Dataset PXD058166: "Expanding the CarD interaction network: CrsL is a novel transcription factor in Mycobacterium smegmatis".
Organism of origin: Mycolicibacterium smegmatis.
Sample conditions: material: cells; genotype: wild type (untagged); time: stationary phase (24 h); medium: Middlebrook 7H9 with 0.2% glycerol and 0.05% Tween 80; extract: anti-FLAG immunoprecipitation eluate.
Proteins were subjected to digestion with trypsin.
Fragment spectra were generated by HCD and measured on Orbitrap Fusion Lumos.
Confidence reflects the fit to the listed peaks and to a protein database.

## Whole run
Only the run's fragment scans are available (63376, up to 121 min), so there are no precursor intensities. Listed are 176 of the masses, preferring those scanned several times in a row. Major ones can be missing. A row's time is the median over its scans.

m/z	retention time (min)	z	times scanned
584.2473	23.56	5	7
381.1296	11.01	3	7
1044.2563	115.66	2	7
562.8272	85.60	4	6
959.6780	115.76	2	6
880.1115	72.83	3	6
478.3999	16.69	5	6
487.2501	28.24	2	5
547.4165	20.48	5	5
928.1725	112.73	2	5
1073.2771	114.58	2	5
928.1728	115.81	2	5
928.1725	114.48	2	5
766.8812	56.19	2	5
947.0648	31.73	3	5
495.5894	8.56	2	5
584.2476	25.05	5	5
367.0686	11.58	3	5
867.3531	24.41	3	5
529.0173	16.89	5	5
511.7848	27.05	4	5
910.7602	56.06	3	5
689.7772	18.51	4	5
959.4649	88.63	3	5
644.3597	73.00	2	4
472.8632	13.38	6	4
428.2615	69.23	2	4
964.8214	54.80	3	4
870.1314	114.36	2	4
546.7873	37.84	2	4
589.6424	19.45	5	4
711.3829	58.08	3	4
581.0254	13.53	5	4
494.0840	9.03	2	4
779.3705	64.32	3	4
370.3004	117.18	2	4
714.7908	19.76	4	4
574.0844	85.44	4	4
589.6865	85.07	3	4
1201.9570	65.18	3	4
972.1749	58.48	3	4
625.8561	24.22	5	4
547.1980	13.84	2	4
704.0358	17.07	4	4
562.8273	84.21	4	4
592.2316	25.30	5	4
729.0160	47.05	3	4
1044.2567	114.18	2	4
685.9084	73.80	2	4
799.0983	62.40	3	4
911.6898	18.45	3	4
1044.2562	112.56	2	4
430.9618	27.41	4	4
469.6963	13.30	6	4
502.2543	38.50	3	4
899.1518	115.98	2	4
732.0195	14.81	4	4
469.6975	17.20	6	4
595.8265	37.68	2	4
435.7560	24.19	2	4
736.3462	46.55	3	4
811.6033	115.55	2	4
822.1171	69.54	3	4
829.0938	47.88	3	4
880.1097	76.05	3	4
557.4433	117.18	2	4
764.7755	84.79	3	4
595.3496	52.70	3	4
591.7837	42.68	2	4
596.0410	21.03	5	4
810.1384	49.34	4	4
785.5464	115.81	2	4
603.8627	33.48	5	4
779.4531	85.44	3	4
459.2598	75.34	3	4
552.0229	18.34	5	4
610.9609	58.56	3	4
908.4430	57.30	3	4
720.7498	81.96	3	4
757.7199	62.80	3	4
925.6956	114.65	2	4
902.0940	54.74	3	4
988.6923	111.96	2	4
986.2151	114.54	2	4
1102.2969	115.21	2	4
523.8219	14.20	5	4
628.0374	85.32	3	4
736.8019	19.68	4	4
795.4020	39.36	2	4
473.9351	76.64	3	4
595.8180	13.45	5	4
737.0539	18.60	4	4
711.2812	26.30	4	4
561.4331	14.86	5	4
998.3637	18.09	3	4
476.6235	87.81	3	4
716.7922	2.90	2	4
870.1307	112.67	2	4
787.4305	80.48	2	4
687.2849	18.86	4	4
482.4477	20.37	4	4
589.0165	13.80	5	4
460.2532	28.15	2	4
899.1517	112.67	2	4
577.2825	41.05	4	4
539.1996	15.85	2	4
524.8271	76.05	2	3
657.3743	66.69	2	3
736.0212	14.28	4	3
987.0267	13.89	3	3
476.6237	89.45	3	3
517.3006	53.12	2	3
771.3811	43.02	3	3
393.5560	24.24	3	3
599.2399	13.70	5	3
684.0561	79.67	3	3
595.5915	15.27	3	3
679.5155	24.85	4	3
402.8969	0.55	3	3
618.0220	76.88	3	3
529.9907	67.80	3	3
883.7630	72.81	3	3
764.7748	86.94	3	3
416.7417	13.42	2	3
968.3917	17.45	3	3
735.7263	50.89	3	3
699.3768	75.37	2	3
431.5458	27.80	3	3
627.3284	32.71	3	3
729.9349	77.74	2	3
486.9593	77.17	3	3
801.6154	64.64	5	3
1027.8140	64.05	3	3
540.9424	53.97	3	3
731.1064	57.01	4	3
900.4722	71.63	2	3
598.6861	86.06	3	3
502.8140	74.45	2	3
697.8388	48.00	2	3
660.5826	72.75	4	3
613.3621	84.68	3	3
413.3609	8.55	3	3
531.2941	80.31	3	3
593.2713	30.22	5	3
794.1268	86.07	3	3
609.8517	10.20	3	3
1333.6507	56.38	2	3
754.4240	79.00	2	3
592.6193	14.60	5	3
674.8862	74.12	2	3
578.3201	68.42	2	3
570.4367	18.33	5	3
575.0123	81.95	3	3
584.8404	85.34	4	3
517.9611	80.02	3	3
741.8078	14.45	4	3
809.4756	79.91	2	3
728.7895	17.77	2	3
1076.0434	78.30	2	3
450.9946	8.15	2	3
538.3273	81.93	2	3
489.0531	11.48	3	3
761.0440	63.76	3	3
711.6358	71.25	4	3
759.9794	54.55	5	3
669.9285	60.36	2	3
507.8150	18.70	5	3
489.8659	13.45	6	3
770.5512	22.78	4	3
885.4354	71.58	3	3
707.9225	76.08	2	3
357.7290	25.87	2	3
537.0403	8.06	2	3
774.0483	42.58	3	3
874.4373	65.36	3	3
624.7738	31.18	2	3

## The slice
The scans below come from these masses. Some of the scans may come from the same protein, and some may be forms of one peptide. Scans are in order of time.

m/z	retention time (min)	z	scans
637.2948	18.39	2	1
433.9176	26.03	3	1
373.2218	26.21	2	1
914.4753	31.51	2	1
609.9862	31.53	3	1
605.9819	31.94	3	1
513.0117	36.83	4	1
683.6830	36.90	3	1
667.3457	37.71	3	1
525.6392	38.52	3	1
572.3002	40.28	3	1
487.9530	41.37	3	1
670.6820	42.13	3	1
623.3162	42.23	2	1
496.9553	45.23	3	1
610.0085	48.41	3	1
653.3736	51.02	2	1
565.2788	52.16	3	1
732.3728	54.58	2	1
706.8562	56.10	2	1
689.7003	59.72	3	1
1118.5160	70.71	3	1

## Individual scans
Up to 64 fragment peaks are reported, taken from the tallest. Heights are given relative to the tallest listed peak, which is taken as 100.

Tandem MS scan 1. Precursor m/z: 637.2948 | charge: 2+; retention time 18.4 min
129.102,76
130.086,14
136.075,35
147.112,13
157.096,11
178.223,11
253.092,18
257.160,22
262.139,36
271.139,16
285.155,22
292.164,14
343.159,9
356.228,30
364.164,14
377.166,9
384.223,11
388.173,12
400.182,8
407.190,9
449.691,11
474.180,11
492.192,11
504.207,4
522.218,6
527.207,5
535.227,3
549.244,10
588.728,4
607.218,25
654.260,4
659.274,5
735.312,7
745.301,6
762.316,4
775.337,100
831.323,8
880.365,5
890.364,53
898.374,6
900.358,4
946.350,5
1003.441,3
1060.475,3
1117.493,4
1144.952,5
Call: VGGGIDPENAC[Carbamidomethyl]GK - 99%
Source protein: ABC-type amino acid transport system, secreted component (MSMEG_3235, A0QXB0)
Assigned peaks: a2 129.102, y1-NH3 130.086, y1 147.112, b2 157.096, b4 271.139, int GGGI 285.155, int GGID 343.159, a5 356.228, y3 364.164, b5 384.223, y7++ 388.173, y5 549.244, y7 775.337, y8 890.364, y9 1003.441, y10 1060.475, y11 1117.493

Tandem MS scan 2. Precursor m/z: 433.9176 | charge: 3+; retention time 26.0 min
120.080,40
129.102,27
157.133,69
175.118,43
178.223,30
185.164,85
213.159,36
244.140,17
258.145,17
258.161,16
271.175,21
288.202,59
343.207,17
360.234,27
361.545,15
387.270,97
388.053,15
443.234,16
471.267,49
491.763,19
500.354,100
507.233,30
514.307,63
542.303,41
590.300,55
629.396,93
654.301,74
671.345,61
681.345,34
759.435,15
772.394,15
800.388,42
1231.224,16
Call: SRVQAEELVLR - 99%
Source protein: NAD-dependent epimerase/dehydratase (MSMEI_6302, I7FUY2)
Assigned peaks: y1 175.118, int LV-CO 185.164, int LV 213.159, b2 244.140, y2-NH3 271.175, y2 288.202, b3 343.207, y3 387.270, b4 471.267, y4 500.354, a5 514.307, b5 542.303, y5 629.396, b6 671.345, a7 772.394, b7 800.388

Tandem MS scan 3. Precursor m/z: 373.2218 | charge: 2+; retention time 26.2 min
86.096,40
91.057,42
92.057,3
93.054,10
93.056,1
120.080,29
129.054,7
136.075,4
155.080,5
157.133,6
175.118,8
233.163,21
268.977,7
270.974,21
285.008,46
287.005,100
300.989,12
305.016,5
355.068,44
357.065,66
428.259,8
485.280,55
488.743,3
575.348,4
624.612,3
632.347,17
Call: IFGPVGR - 85%; or another sequence or form - 15%
Source protein: Large ribosomal subunit protein uL14 (rplN, A0QSF9)
Assigned peaks: imm. L/I 86.096, imm. F 120.080, y1 175.118, a2 233.163, y4 428.259, y5 485.280, y6 632.347

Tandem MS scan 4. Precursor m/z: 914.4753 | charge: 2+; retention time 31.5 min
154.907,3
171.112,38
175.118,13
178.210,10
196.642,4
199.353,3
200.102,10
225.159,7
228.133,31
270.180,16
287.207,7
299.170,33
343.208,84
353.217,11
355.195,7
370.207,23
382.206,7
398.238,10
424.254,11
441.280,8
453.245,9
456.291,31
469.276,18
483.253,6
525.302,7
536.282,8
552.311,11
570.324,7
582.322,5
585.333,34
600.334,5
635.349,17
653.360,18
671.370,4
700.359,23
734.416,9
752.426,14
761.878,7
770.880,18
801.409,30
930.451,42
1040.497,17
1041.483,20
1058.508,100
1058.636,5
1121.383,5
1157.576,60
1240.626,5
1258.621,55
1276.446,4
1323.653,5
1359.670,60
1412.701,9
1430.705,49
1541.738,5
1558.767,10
Call: VAVQATTVQETDELPAR - 99%
Source protein: ABC-type amino acid transport system, secreted component (MSMEG_3235, A0QXB0)
Assigned peaks: b2 171.112, y1 175.118, int QA 200.102, int VQ 228.133, b3 270.180, int AVQ 299.170, y3 343.208, int AVQA 370.207, b4 398.238, a5 441.280, y4 456.291, b5 469.276, b6-H2O 552.311, b6 570.324, y5 585.333, b7-H2O 653.360, b7 671.370, y6 700.359, b8-H2O 752.426, y14-H2O++ 770.880, y7 801.409, y8 930.451, y9-H2O 1040.497, y9-NH3 1041.483, y9 1058.508, y10 1157.576, y11 1258.621, y12 1359.670, y13-H2O 1412.701, y13 1430.705, y14-NH3 1541.738, y14 1558.767

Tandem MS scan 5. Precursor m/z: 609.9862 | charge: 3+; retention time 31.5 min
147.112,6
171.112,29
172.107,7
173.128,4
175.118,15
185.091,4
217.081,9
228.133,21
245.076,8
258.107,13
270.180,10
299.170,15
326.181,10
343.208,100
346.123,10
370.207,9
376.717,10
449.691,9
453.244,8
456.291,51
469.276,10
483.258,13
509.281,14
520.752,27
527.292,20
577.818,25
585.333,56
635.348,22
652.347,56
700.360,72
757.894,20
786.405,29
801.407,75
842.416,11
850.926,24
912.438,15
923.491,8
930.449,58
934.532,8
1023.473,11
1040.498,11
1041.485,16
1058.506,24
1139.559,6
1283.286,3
Same neutral mass as scan 4, in a different charge state and at about the same time. The peaks in common include scan 4's y1, y3, y4, y5, y6, y7, y8 and y9.
Call: VAVQATTVQETDELPAR - 99%
Source protein: ABC-type amino acid transport system, secreted component (MSMEG_3235, A0QXB0)
Assigned peaks: b2 171.112, y3++ 172.107, y1 175.118, int TD 217.081, int VQ 228.133, int DE 245.076, int QE 258.107, b3 270.180, int AVQ 299.170, y3-NH3 326.181, y3 343.208, int ETD 346.123, int AVQA 370.207, y4 456.291, b5 469.276, y9-H2O++ 520.752, y5 585.333, y6 700.360, y7 801.407, y8-H2O 912.438, y8 930.449, y9-H2O 1040.498, y9-NH3 1041.485, y9 1058.506, y10-H2O 1139.559

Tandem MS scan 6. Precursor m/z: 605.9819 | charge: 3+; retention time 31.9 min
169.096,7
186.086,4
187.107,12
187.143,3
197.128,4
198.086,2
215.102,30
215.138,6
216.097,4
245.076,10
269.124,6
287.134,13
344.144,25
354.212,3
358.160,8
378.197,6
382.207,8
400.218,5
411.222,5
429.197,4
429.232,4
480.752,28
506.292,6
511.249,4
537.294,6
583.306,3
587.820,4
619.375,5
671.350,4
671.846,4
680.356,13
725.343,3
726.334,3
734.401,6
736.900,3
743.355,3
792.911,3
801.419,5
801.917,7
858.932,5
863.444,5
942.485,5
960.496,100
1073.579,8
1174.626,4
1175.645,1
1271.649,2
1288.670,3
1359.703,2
Call: VDEIANTLPEDIKSSGK - 99%
Source protein: ABC-type amino acid transport system, secreted component (MSMEG_3235, A0QXB0)
Assigned peaks: int AN 186.086, a2 187.107, int TL-CO 187.143, int TL-H2O 197.128, int NT-H2O 198.086, b2 215.102, int TL 215.138, int NT 216.097, int DE 245.076, int ANT-H2O 269.124, int ANT 287.134, b3 344.144, int DEI 358.160, y4 378.197, int IANT 400.218, int DEIA 429.197, y9++ 480.752, y5 506.292, y10++ 537.294, int PEDIK 583.306, y11++ 587.820, y6 619.375, y13-H2O++ 671.350, y13-NH3++ 671.846, y13++ 680.356, b7-H2O 725.343, b7-NH3 726.334, y7 734.401, y14++ 736.900, b7 743.355, y15-NH3++ 792.911, y15++ 801.419, y15++ iso1 801.917, y16++ 858.932, y8 863.444, y9-H2O 942.485, y9 960.496, y10 1073.579, y11 1174.626, y12-NH3 1271.649, y12 1288.670, y13 1359.703

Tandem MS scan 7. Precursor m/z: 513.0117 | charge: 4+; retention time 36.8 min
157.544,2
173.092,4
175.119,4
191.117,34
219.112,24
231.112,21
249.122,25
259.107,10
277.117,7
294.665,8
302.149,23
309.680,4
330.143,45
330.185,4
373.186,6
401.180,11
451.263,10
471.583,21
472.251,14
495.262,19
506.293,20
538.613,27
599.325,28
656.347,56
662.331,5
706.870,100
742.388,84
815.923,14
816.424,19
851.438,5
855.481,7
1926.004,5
Call: EFAAFATNADRPVAHYLR - 99%
Source protein: Dienelactone hydrolase family protein (MSMEG_5236, A0R2U5)
Assigned peaks: int AT 173.092, y1 175.119, int FA-CO 191.117, int FA 219.112, a2 249.122, b2-H2O 259.107, b2 277.117, y4++ 294.665, b3-H2O 330.143, y5++ 330.185, b4-H2O 401.180, y3 451.263, y12+++ 471.583, y13+++ 495.262, y8++ 506.293, y10++ 599.325, y11++ 656.347, y12++ 706.870, y13++ 742.388, y14++ 815.923, y14++ iso1 816.424, y15++ 851.438, y7 855.481

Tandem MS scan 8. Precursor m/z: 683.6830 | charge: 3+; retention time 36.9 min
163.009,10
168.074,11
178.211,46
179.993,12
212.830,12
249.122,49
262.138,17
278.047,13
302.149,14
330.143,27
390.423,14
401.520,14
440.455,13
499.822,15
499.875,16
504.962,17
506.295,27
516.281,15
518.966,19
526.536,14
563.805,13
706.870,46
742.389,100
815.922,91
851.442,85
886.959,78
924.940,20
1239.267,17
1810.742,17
Same neutral mass as scan 7, in a different charge state and at about the same time. Shared peaks include scan 7's y8++, y12++, y13++, y14++ and y15++.
Call: EFAAFATNADRPVAHYLR - 90%
Source protein: Dienelactone hydrolase family protein (MSMEG_5236, A0R2U5)
Assigned peaks: a2 249.122, b3-H2O 330.143, y8++ 506.295, y9++ 563.805, y12++ 706.870, y13++ 742.389, y14++ 815.922, y15++ 851.442, y16++ 886.959

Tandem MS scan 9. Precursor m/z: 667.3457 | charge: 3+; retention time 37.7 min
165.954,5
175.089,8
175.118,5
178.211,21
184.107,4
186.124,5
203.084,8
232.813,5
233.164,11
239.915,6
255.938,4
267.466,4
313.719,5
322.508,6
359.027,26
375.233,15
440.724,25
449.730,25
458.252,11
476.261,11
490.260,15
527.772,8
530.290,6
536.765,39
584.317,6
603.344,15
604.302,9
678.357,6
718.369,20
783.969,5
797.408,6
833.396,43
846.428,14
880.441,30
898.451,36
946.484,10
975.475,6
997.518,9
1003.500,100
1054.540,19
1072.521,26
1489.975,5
Call: AMVRPGANTVGIDDLDVTR - 99%
Source protein: NAD-dependent epimerase/dehydratase (MSMEI_6302, I7FUY2)
Assigned peaks: a2 175.089, y1 175.118, b2 203.084, y3 375.233, b9-H2O++ 440.724, b9++ 449.730, b4 458.252, y4 490.260, b11++ 527.772, b12++ 584.317, y5 603.344, y6 718.369, b8 797.408, y7 833.396, b9-H2O 880.441, b9 898.451, y8 946.484, b10 997.518, y9 1003.500, b11 1054.540
Likely co-fragmented peptide: FIPEEISVQDR (2+), giving y5 604.302, y7 846.428, y8 975.475, y9 1072.521

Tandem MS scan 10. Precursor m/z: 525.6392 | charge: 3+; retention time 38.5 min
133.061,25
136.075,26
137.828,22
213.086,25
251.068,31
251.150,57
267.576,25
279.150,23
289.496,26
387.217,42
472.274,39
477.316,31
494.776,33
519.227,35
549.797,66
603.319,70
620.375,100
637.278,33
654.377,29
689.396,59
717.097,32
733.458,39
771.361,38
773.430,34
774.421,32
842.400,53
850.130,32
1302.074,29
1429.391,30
Call: HLIIPDLGLDGQKR - 90%
Source protein: Probable adenylyltransferase/sulfurtransferase MoeZ (MSMEG_1937, A0QTR5)
Assigned peaks: b2 251.150, y7++ 387.217, b4 477.316, y10++ 549.797, y5 603.319, b6 689.396, y7 773.430

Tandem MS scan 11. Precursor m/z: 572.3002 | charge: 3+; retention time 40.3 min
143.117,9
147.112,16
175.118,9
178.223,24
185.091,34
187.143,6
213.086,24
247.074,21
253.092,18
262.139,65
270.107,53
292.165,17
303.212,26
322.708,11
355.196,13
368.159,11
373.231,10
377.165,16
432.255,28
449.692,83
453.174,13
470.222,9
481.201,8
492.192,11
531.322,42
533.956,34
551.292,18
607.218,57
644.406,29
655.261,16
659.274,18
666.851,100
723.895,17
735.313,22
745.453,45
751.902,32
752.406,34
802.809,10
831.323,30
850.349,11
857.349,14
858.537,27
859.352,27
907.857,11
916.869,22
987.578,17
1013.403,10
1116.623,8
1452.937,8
Call: DPGLSEEELTIVEKR - 99%
Source protein: Dienelactone hydrolase family protein (MSMEG_5236, A0R2U5)
Assigned peaks: y1 175.118, a2 185.091, b2 213.086, b3 270.107, y2 303.212, y5++ 322.708, int PGLS 355.196, y6++ 373.231, y3 432.255, b5 470.222, y4 531.322, y14+++ 533.956, y5 644.406, y11++ 666.851, y6 745.453, y13++ 751.902, y13++ iso1 752.406, b8 857.349, y7 858.537, y8 987.578, y9 1116.623

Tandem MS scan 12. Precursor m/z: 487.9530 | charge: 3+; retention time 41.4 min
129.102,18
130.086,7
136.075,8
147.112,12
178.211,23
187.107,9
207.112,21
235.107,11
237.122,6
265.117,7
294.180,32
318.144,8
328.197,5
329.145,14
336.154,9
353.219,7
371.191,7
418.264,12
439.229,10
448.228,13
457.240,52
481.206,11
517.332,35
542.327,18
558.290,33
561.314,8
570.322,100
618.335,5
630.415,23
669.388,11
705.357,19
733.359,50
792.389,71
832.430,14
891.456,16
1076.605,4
Call: RYAGIGDVIVATVK - 99%
Source protein: Large ribosomal subunit protein uL14 (rplN, A0QSF9)
Assigned peaks: y1-H2O 129.102, y1-NH3 130.086, imm. Y 136.075, y1 147.112, y4 418.264, b4 448.228, y5 517.332, b5 561.314, b6 618.335, y6 630.415, b7 733.359, b8 832.430
Likely co-fragmented peptide: KAGAEIVSFTYFK (3+), giving y2 294.180, b4 328.197, b5 457.240, y4 558.290, b6 570.322, b7 669.388, y5 705.357, y6 792.389, y7 891.456

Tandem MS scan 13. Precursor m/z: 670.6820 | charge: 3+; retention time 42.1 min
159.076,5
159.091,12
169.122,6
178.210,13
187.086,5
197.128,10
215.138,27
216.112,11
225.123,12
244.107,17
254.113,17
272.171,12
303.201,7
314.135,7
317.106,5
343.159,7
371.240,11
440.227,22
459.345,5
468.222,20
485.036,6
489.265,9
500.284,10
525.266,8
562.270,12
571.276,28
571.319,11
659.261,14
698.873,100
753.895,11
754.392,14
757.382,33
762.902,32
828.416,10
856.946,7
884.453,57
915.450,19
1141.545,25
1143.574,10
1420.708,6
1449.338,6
Call: ELGWQPRPVEESIAEAAK - 90%
Source protein: NAD-dependent epimerase/dehydratase (MSMEI_6302, I7FUY2)
Assigned peaks: imm. W 159.091, int PV 197.128, a2 215.138, int GW-CO 216.112, b2-H2O 225.123, int GW 244.107, int AEAA 343.159, b4-H2O 468.222, y5 489.265, y13++ 698.873, y14-H2O++ 753.895, y14-NH3++ 754.392, y14++ 762.902, y16++ 884.453

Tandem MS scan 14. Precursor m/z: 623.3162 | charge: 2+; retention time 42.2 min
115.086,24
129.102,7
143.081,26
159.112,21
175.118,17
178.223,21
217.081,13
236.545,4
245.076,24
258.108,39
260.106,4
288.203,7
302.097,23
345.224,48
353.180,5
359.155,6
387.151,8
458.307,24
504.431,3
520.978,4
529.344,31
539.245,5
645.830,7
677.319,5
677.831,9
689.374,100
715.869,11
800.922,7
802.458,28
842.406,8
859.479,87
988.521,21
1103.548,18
Call: AADEGLC[Carbamidomethyl]ALGLR - 99%
Source protein: Dienelactone hydrolase family protein (MSMEG_5236, A0R2U5)
Assigned peaks: a2 115.086, b2 143.081, y1 175.118, int DE-CO 217.081, int DE 245.076, b3 258.108, y2 288.203, int DEG 302.097, y3 345.224, a4 359.155, b4 387.151, y4 458.307, y5 529.344, b6-H2O 539.245, y6 689.374, y7 802.458, y8 859.479, y9 988.521, y10 1103.548

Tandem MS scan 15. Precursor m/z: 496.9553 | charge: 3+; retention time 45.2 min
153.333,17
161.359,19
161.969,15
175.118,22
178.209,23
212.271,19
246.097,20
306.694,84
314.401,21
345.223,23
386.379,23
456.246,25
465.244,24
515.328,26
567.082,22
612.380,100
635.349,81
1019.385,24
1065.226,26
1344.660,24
Call: HVLDVALEPGIGLR - 90%
Source protein: NAD-dependent epimerase/dehydratase (MSMEI_6302, I7FUY2)
Assigned peaks: y1 175.118, y6++ 306.694, y3 345.223, b4 465.244, y5 515.328, y6 612.380, b6 635.349

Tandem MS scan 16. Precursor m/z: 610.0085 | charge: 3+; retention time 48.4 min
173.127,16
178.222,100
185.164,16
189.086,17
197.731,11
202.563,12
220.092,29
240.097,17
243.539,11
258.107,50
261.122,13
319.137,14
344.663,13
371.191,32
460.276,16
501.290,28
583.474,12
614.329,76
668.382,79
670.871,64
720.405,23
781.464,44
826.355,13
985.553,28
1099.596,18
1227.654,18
Call: STSLVIGANGFLGSHVLR - 90%
Source protein: NAD-dependent epimerase/dehydratase (MSMEI_6302, I7FUY2)
Assigned peaks: b2 189.086, b3-H2O 258.107, int NGF 319.137, b4-H2O 371.191, y12++ 614.329, y6 668.382, y13++ 670.871, y14++ 720.405, y7 781.464, y9 985.553, y10 1099.596, y12 1227.654

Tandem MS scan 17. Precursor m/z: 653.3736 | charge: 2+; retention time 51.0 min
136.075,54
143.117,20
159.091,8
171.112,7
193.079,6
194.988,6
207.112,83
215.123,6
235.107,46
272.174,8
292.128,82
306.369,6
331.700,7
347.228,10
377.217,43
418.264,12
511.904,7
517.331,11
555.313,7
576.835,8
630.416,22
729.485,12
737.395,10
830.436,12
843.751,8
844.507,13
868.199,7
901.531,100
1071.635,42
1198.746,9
Compared with scan 12, this peptide measures about 156.10 Da lighter. Recurring here: scan 12's y4, y5 and y6. Shifted by that mass: scan 12's b4 to 292.128 (b3 here).
Call: YAGIGDVIVATVK - 99%
Source protein: Large ribosomal subunit protein uL14 (rplN, A0QSF9)
Assigned peaks: imm. Y 136.075, int GI-CO 143.117, int GI 171.112, a2 207.112, b2 235.107, b3 292.128, y3 347.228, y4 418.264, y5 517.331, y6 630.416, y7 729.485, y8 844.507, y9 901.531, y11 1071.635

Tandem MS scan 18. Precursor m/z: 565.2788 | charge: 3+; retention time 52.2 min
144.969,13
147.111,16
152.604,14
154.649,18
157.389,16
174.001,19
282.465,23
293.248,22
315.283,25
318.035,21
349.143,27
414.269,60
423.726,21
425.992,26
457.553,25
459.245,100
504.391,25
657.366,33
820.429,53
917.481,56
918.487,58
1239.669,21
Call: AGEVFDSAPYGWPVAK - 90%
Source protein: ABC-type amino acid transport system, secreted component (MSMEG_3235, A0QXB0)
Assigned peaks: y1 147.111, y4 414.269, y8++ 459.245, y6 657.366, y7 820.429, y8 917.481, y8 iso1 918.487

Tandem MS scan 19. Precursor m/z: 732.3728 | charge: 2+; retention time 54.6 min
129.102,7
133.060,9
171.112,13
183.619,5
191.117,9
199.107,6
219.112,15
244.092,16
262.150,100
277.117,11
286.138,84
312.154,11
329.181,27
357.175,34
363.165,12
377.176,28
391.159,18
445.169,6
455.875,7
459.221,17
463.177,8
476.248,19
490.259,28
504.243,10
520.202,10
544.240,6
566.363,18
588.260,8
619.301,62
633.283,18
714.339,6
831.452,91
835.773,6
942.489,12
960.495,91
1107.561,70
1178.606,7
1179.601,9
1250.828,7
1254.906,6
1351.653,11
Call: LGDAFEVIEIDSR - 99%
Source protein: Dienelactone hydrolase family protein (MSMEG_5236, A0R2U5)
Assigned peaks: b2 171.112, int AF-CO 191.117, int AF 219.112, int GDA 244.092, y2 262.150, int FE 277.117, b3 286.138, a4 329.181, b4 357.175, y3 377.176, int GDAF 391.159, int DAFE 463.177, a5 476.248, y4 490.259, b5 504.243, y5 619.301, b6 633.283, b7-H2O 714.339, y7 831.452, y8-H2O 942.489, y8 960.495, y9 1107.561, y10 1178.606, y10 iso1 1179.601

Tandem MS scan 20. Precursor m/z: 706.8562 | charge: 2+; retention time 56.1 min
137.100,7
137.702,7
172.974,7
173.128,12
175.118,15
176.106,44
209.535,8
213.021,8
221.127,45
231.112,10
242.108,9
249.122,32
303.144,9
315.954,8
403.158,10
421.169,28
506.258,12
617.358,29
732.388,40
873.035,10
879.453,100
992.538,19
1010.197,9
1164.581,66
Call: FTGDIFDTEVLR - 99%
Source protein: NAD-dependent epimerase/dehydratase (MSMEI_6302, I7FUY2)
Assigned peaks: y1 175.118, a2 221.127, b2-H2O 231.112, b2 249.122, b4-H2O 403.158, b4 421.169, y5 617.358, y6 732.388, y7 879.453, y8 992.538, y10 1164.581

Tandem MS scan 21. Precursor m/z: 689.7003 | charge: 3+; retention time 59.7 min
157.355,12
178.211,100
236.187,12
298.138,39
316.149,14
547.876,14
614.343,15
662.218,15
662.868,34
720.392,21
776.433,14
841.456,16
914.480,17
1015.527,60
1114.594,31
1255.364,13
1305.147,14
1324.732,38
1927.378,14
Call: DSIAEINPLVTVNLHEFR - 90%
Source protein: Probable adenylyltransferase/sulfurtransferase MoeZ (MSMEG_1937, A0QTR5)
Assigned peaks: b3-H2O 298.138, b3 316.149, y10++ 614.343, y11++ 662.868, y13++ 776.433, y7 914.480, y8 1015.527, y9 1114.594, y11 1324.732

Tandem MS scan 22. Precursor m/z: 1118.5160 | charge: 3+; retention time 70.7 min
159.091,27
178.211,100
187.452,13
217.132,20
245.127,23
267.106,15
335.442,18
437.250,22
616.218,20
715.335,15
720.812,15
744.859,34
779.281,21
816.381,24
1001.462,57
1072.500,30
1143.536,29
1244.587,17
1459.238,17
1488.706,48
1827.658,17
Call: NSDTSEYPVADLTGWSAAPFTAAGQTYDVYR - 90%
Source protein: Dienelactone hydrolase family protein (MSMEG_5236, A0R2U5)
Assigned peaks: imm. W 159.091, int PF-CO 217.132, int PF 245.127, y3 437.250, b6-H2O 616.218, y5 715.335, y13++ 744.859, b7-H2O 779.281, y6 816.381, y8 1001.462, y9 1072.500, y10 1143.536, y11 1244.587, y13 1488.706

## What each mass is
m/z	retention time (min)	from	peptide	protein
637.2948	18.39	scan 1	VGGGIDPENAC[Carbamidomethyl]GK	ABC-type amino acid transport system, secreted component (A0QXB0)
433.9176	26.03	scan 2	SRVQAEELVLR	NAD-dependent epimerase/dehydratase (I7FUY2)
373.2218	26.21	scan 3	IFGPVGR	rplN
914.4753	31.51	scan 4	VAVQATTVQETDELPAR	ABC-type amino acid transport system, secreted component (A0QXB0)
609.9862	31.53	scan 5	VAVQATTVQETDELPAR	ABC-type amino acid transport system, secreted component (A0QXB0)
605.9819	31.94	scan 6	VDEIANTLPEDIKSSGK	ABC-type amino acid transport system, secreted component (A0QXB0)
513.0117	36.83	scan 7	EFAAFATNADRPVAHYLR	Dienelactone hydrolase family protein (A0R2U5)
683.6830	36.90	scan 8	EFAAFATNADRPVAHYLR	Dienelactone hydrolase family protein (A0R2U5)
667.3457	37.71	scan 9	AMVRPGANTVGIDDLDVTR	NAD-dependent epimerase/dehydratase (I7FUY2)
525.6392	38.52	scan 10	HLIIPDLGLDGQKR	Probable adenylyltransferase/sulfurtransferase MoeZ (A0QTR5)
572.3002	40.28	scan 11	DPGLSEEELTIVEKR	Dienelactone hydrolase family protein (A0R2U5)
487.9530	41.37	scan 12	RYAGIGDVIVATVK	rplN
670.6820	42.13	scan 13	ELGWQPRPVEESIAEAAK	NAD-dependent epimerase/dehydratase (I7FUY2)
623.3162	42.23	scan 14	AADEGLC[Carbamidomethyl]ALGLR	Dienelactone hydrolase family protein (A0R2U5)
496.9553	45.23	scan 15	HVLDVALEPGIGLR	NAD-dependent epimerase/dehydratase (I7FUY2)
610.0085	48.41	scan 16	STSLVIGANGFLGSHVLR	NAD-dependent epimerase/dehydratase (I7FUY2)
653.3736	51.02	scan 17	YAGIGDVIVATVK	rplN
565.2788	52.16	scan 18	AGEVFDSAPYGWPVAK	ABC-type amino acid transport system, secreted component (A0QXB0)
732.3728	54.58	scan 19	LGDAFEVIEIDSR	Dienelactone hydrolase family protein (A0R2U5)
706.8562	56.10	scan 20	FTGDIFDTEVLR	NAD-dependent epimerase/dehydratase (I7FUY2)
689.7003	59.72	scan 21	DSIAEINPLVTVNLHEFR	Probable adenylyltransferase/sulfurtransferase MoeZ (A0QTR5)
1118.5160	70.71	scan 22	NSDTSEYPVADLTGWSAAPFTAAGQTYDVYR	Dienelactone hydrolase family protein (A0R2U5)

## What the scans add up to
- Scans 1, 4, 5, 6 and 18: 4 peptides of ABC-type amino acid transport system, secreted component (MSMEG_3235, A0QXB0). These scans cover residues 41-57, 149-161, 163-179 and 235-250 of its 295 residues.
- Scans 2, 9, 13, 15, 16 and 20: 6 peptides of NAD-dependent epimerase/dehydratase (MSMEI_6302, I7FUY2). These scans cover residues 11-28, 42-72, 108-121, 157-167 and 317-334 of its 349 residues.
- Scans 3, 12 and 17: 3 peptides of Large ribosomal subunit protein uL14 (rplN, A0QSF9). These scans cover residues 31-44 and 98-104 of its 122 residues.
- Scans 7, 8, 11, 14, 19 and 22: 5 peptides of Dienelactone hydrolase family protein (MSMEG_5236, A0R2U5). These scans cover residues 5-35, 99-116, 173-199 and 218-230 of its 274 residues.
- Scans 10 and 21: 2 peptides of Probable adenylyltransferase/sulfurtransferase MoeZ (MSMEG_1937, A0QTR5). These scans cover residues 30-43 and 107-124 of its 396 residues.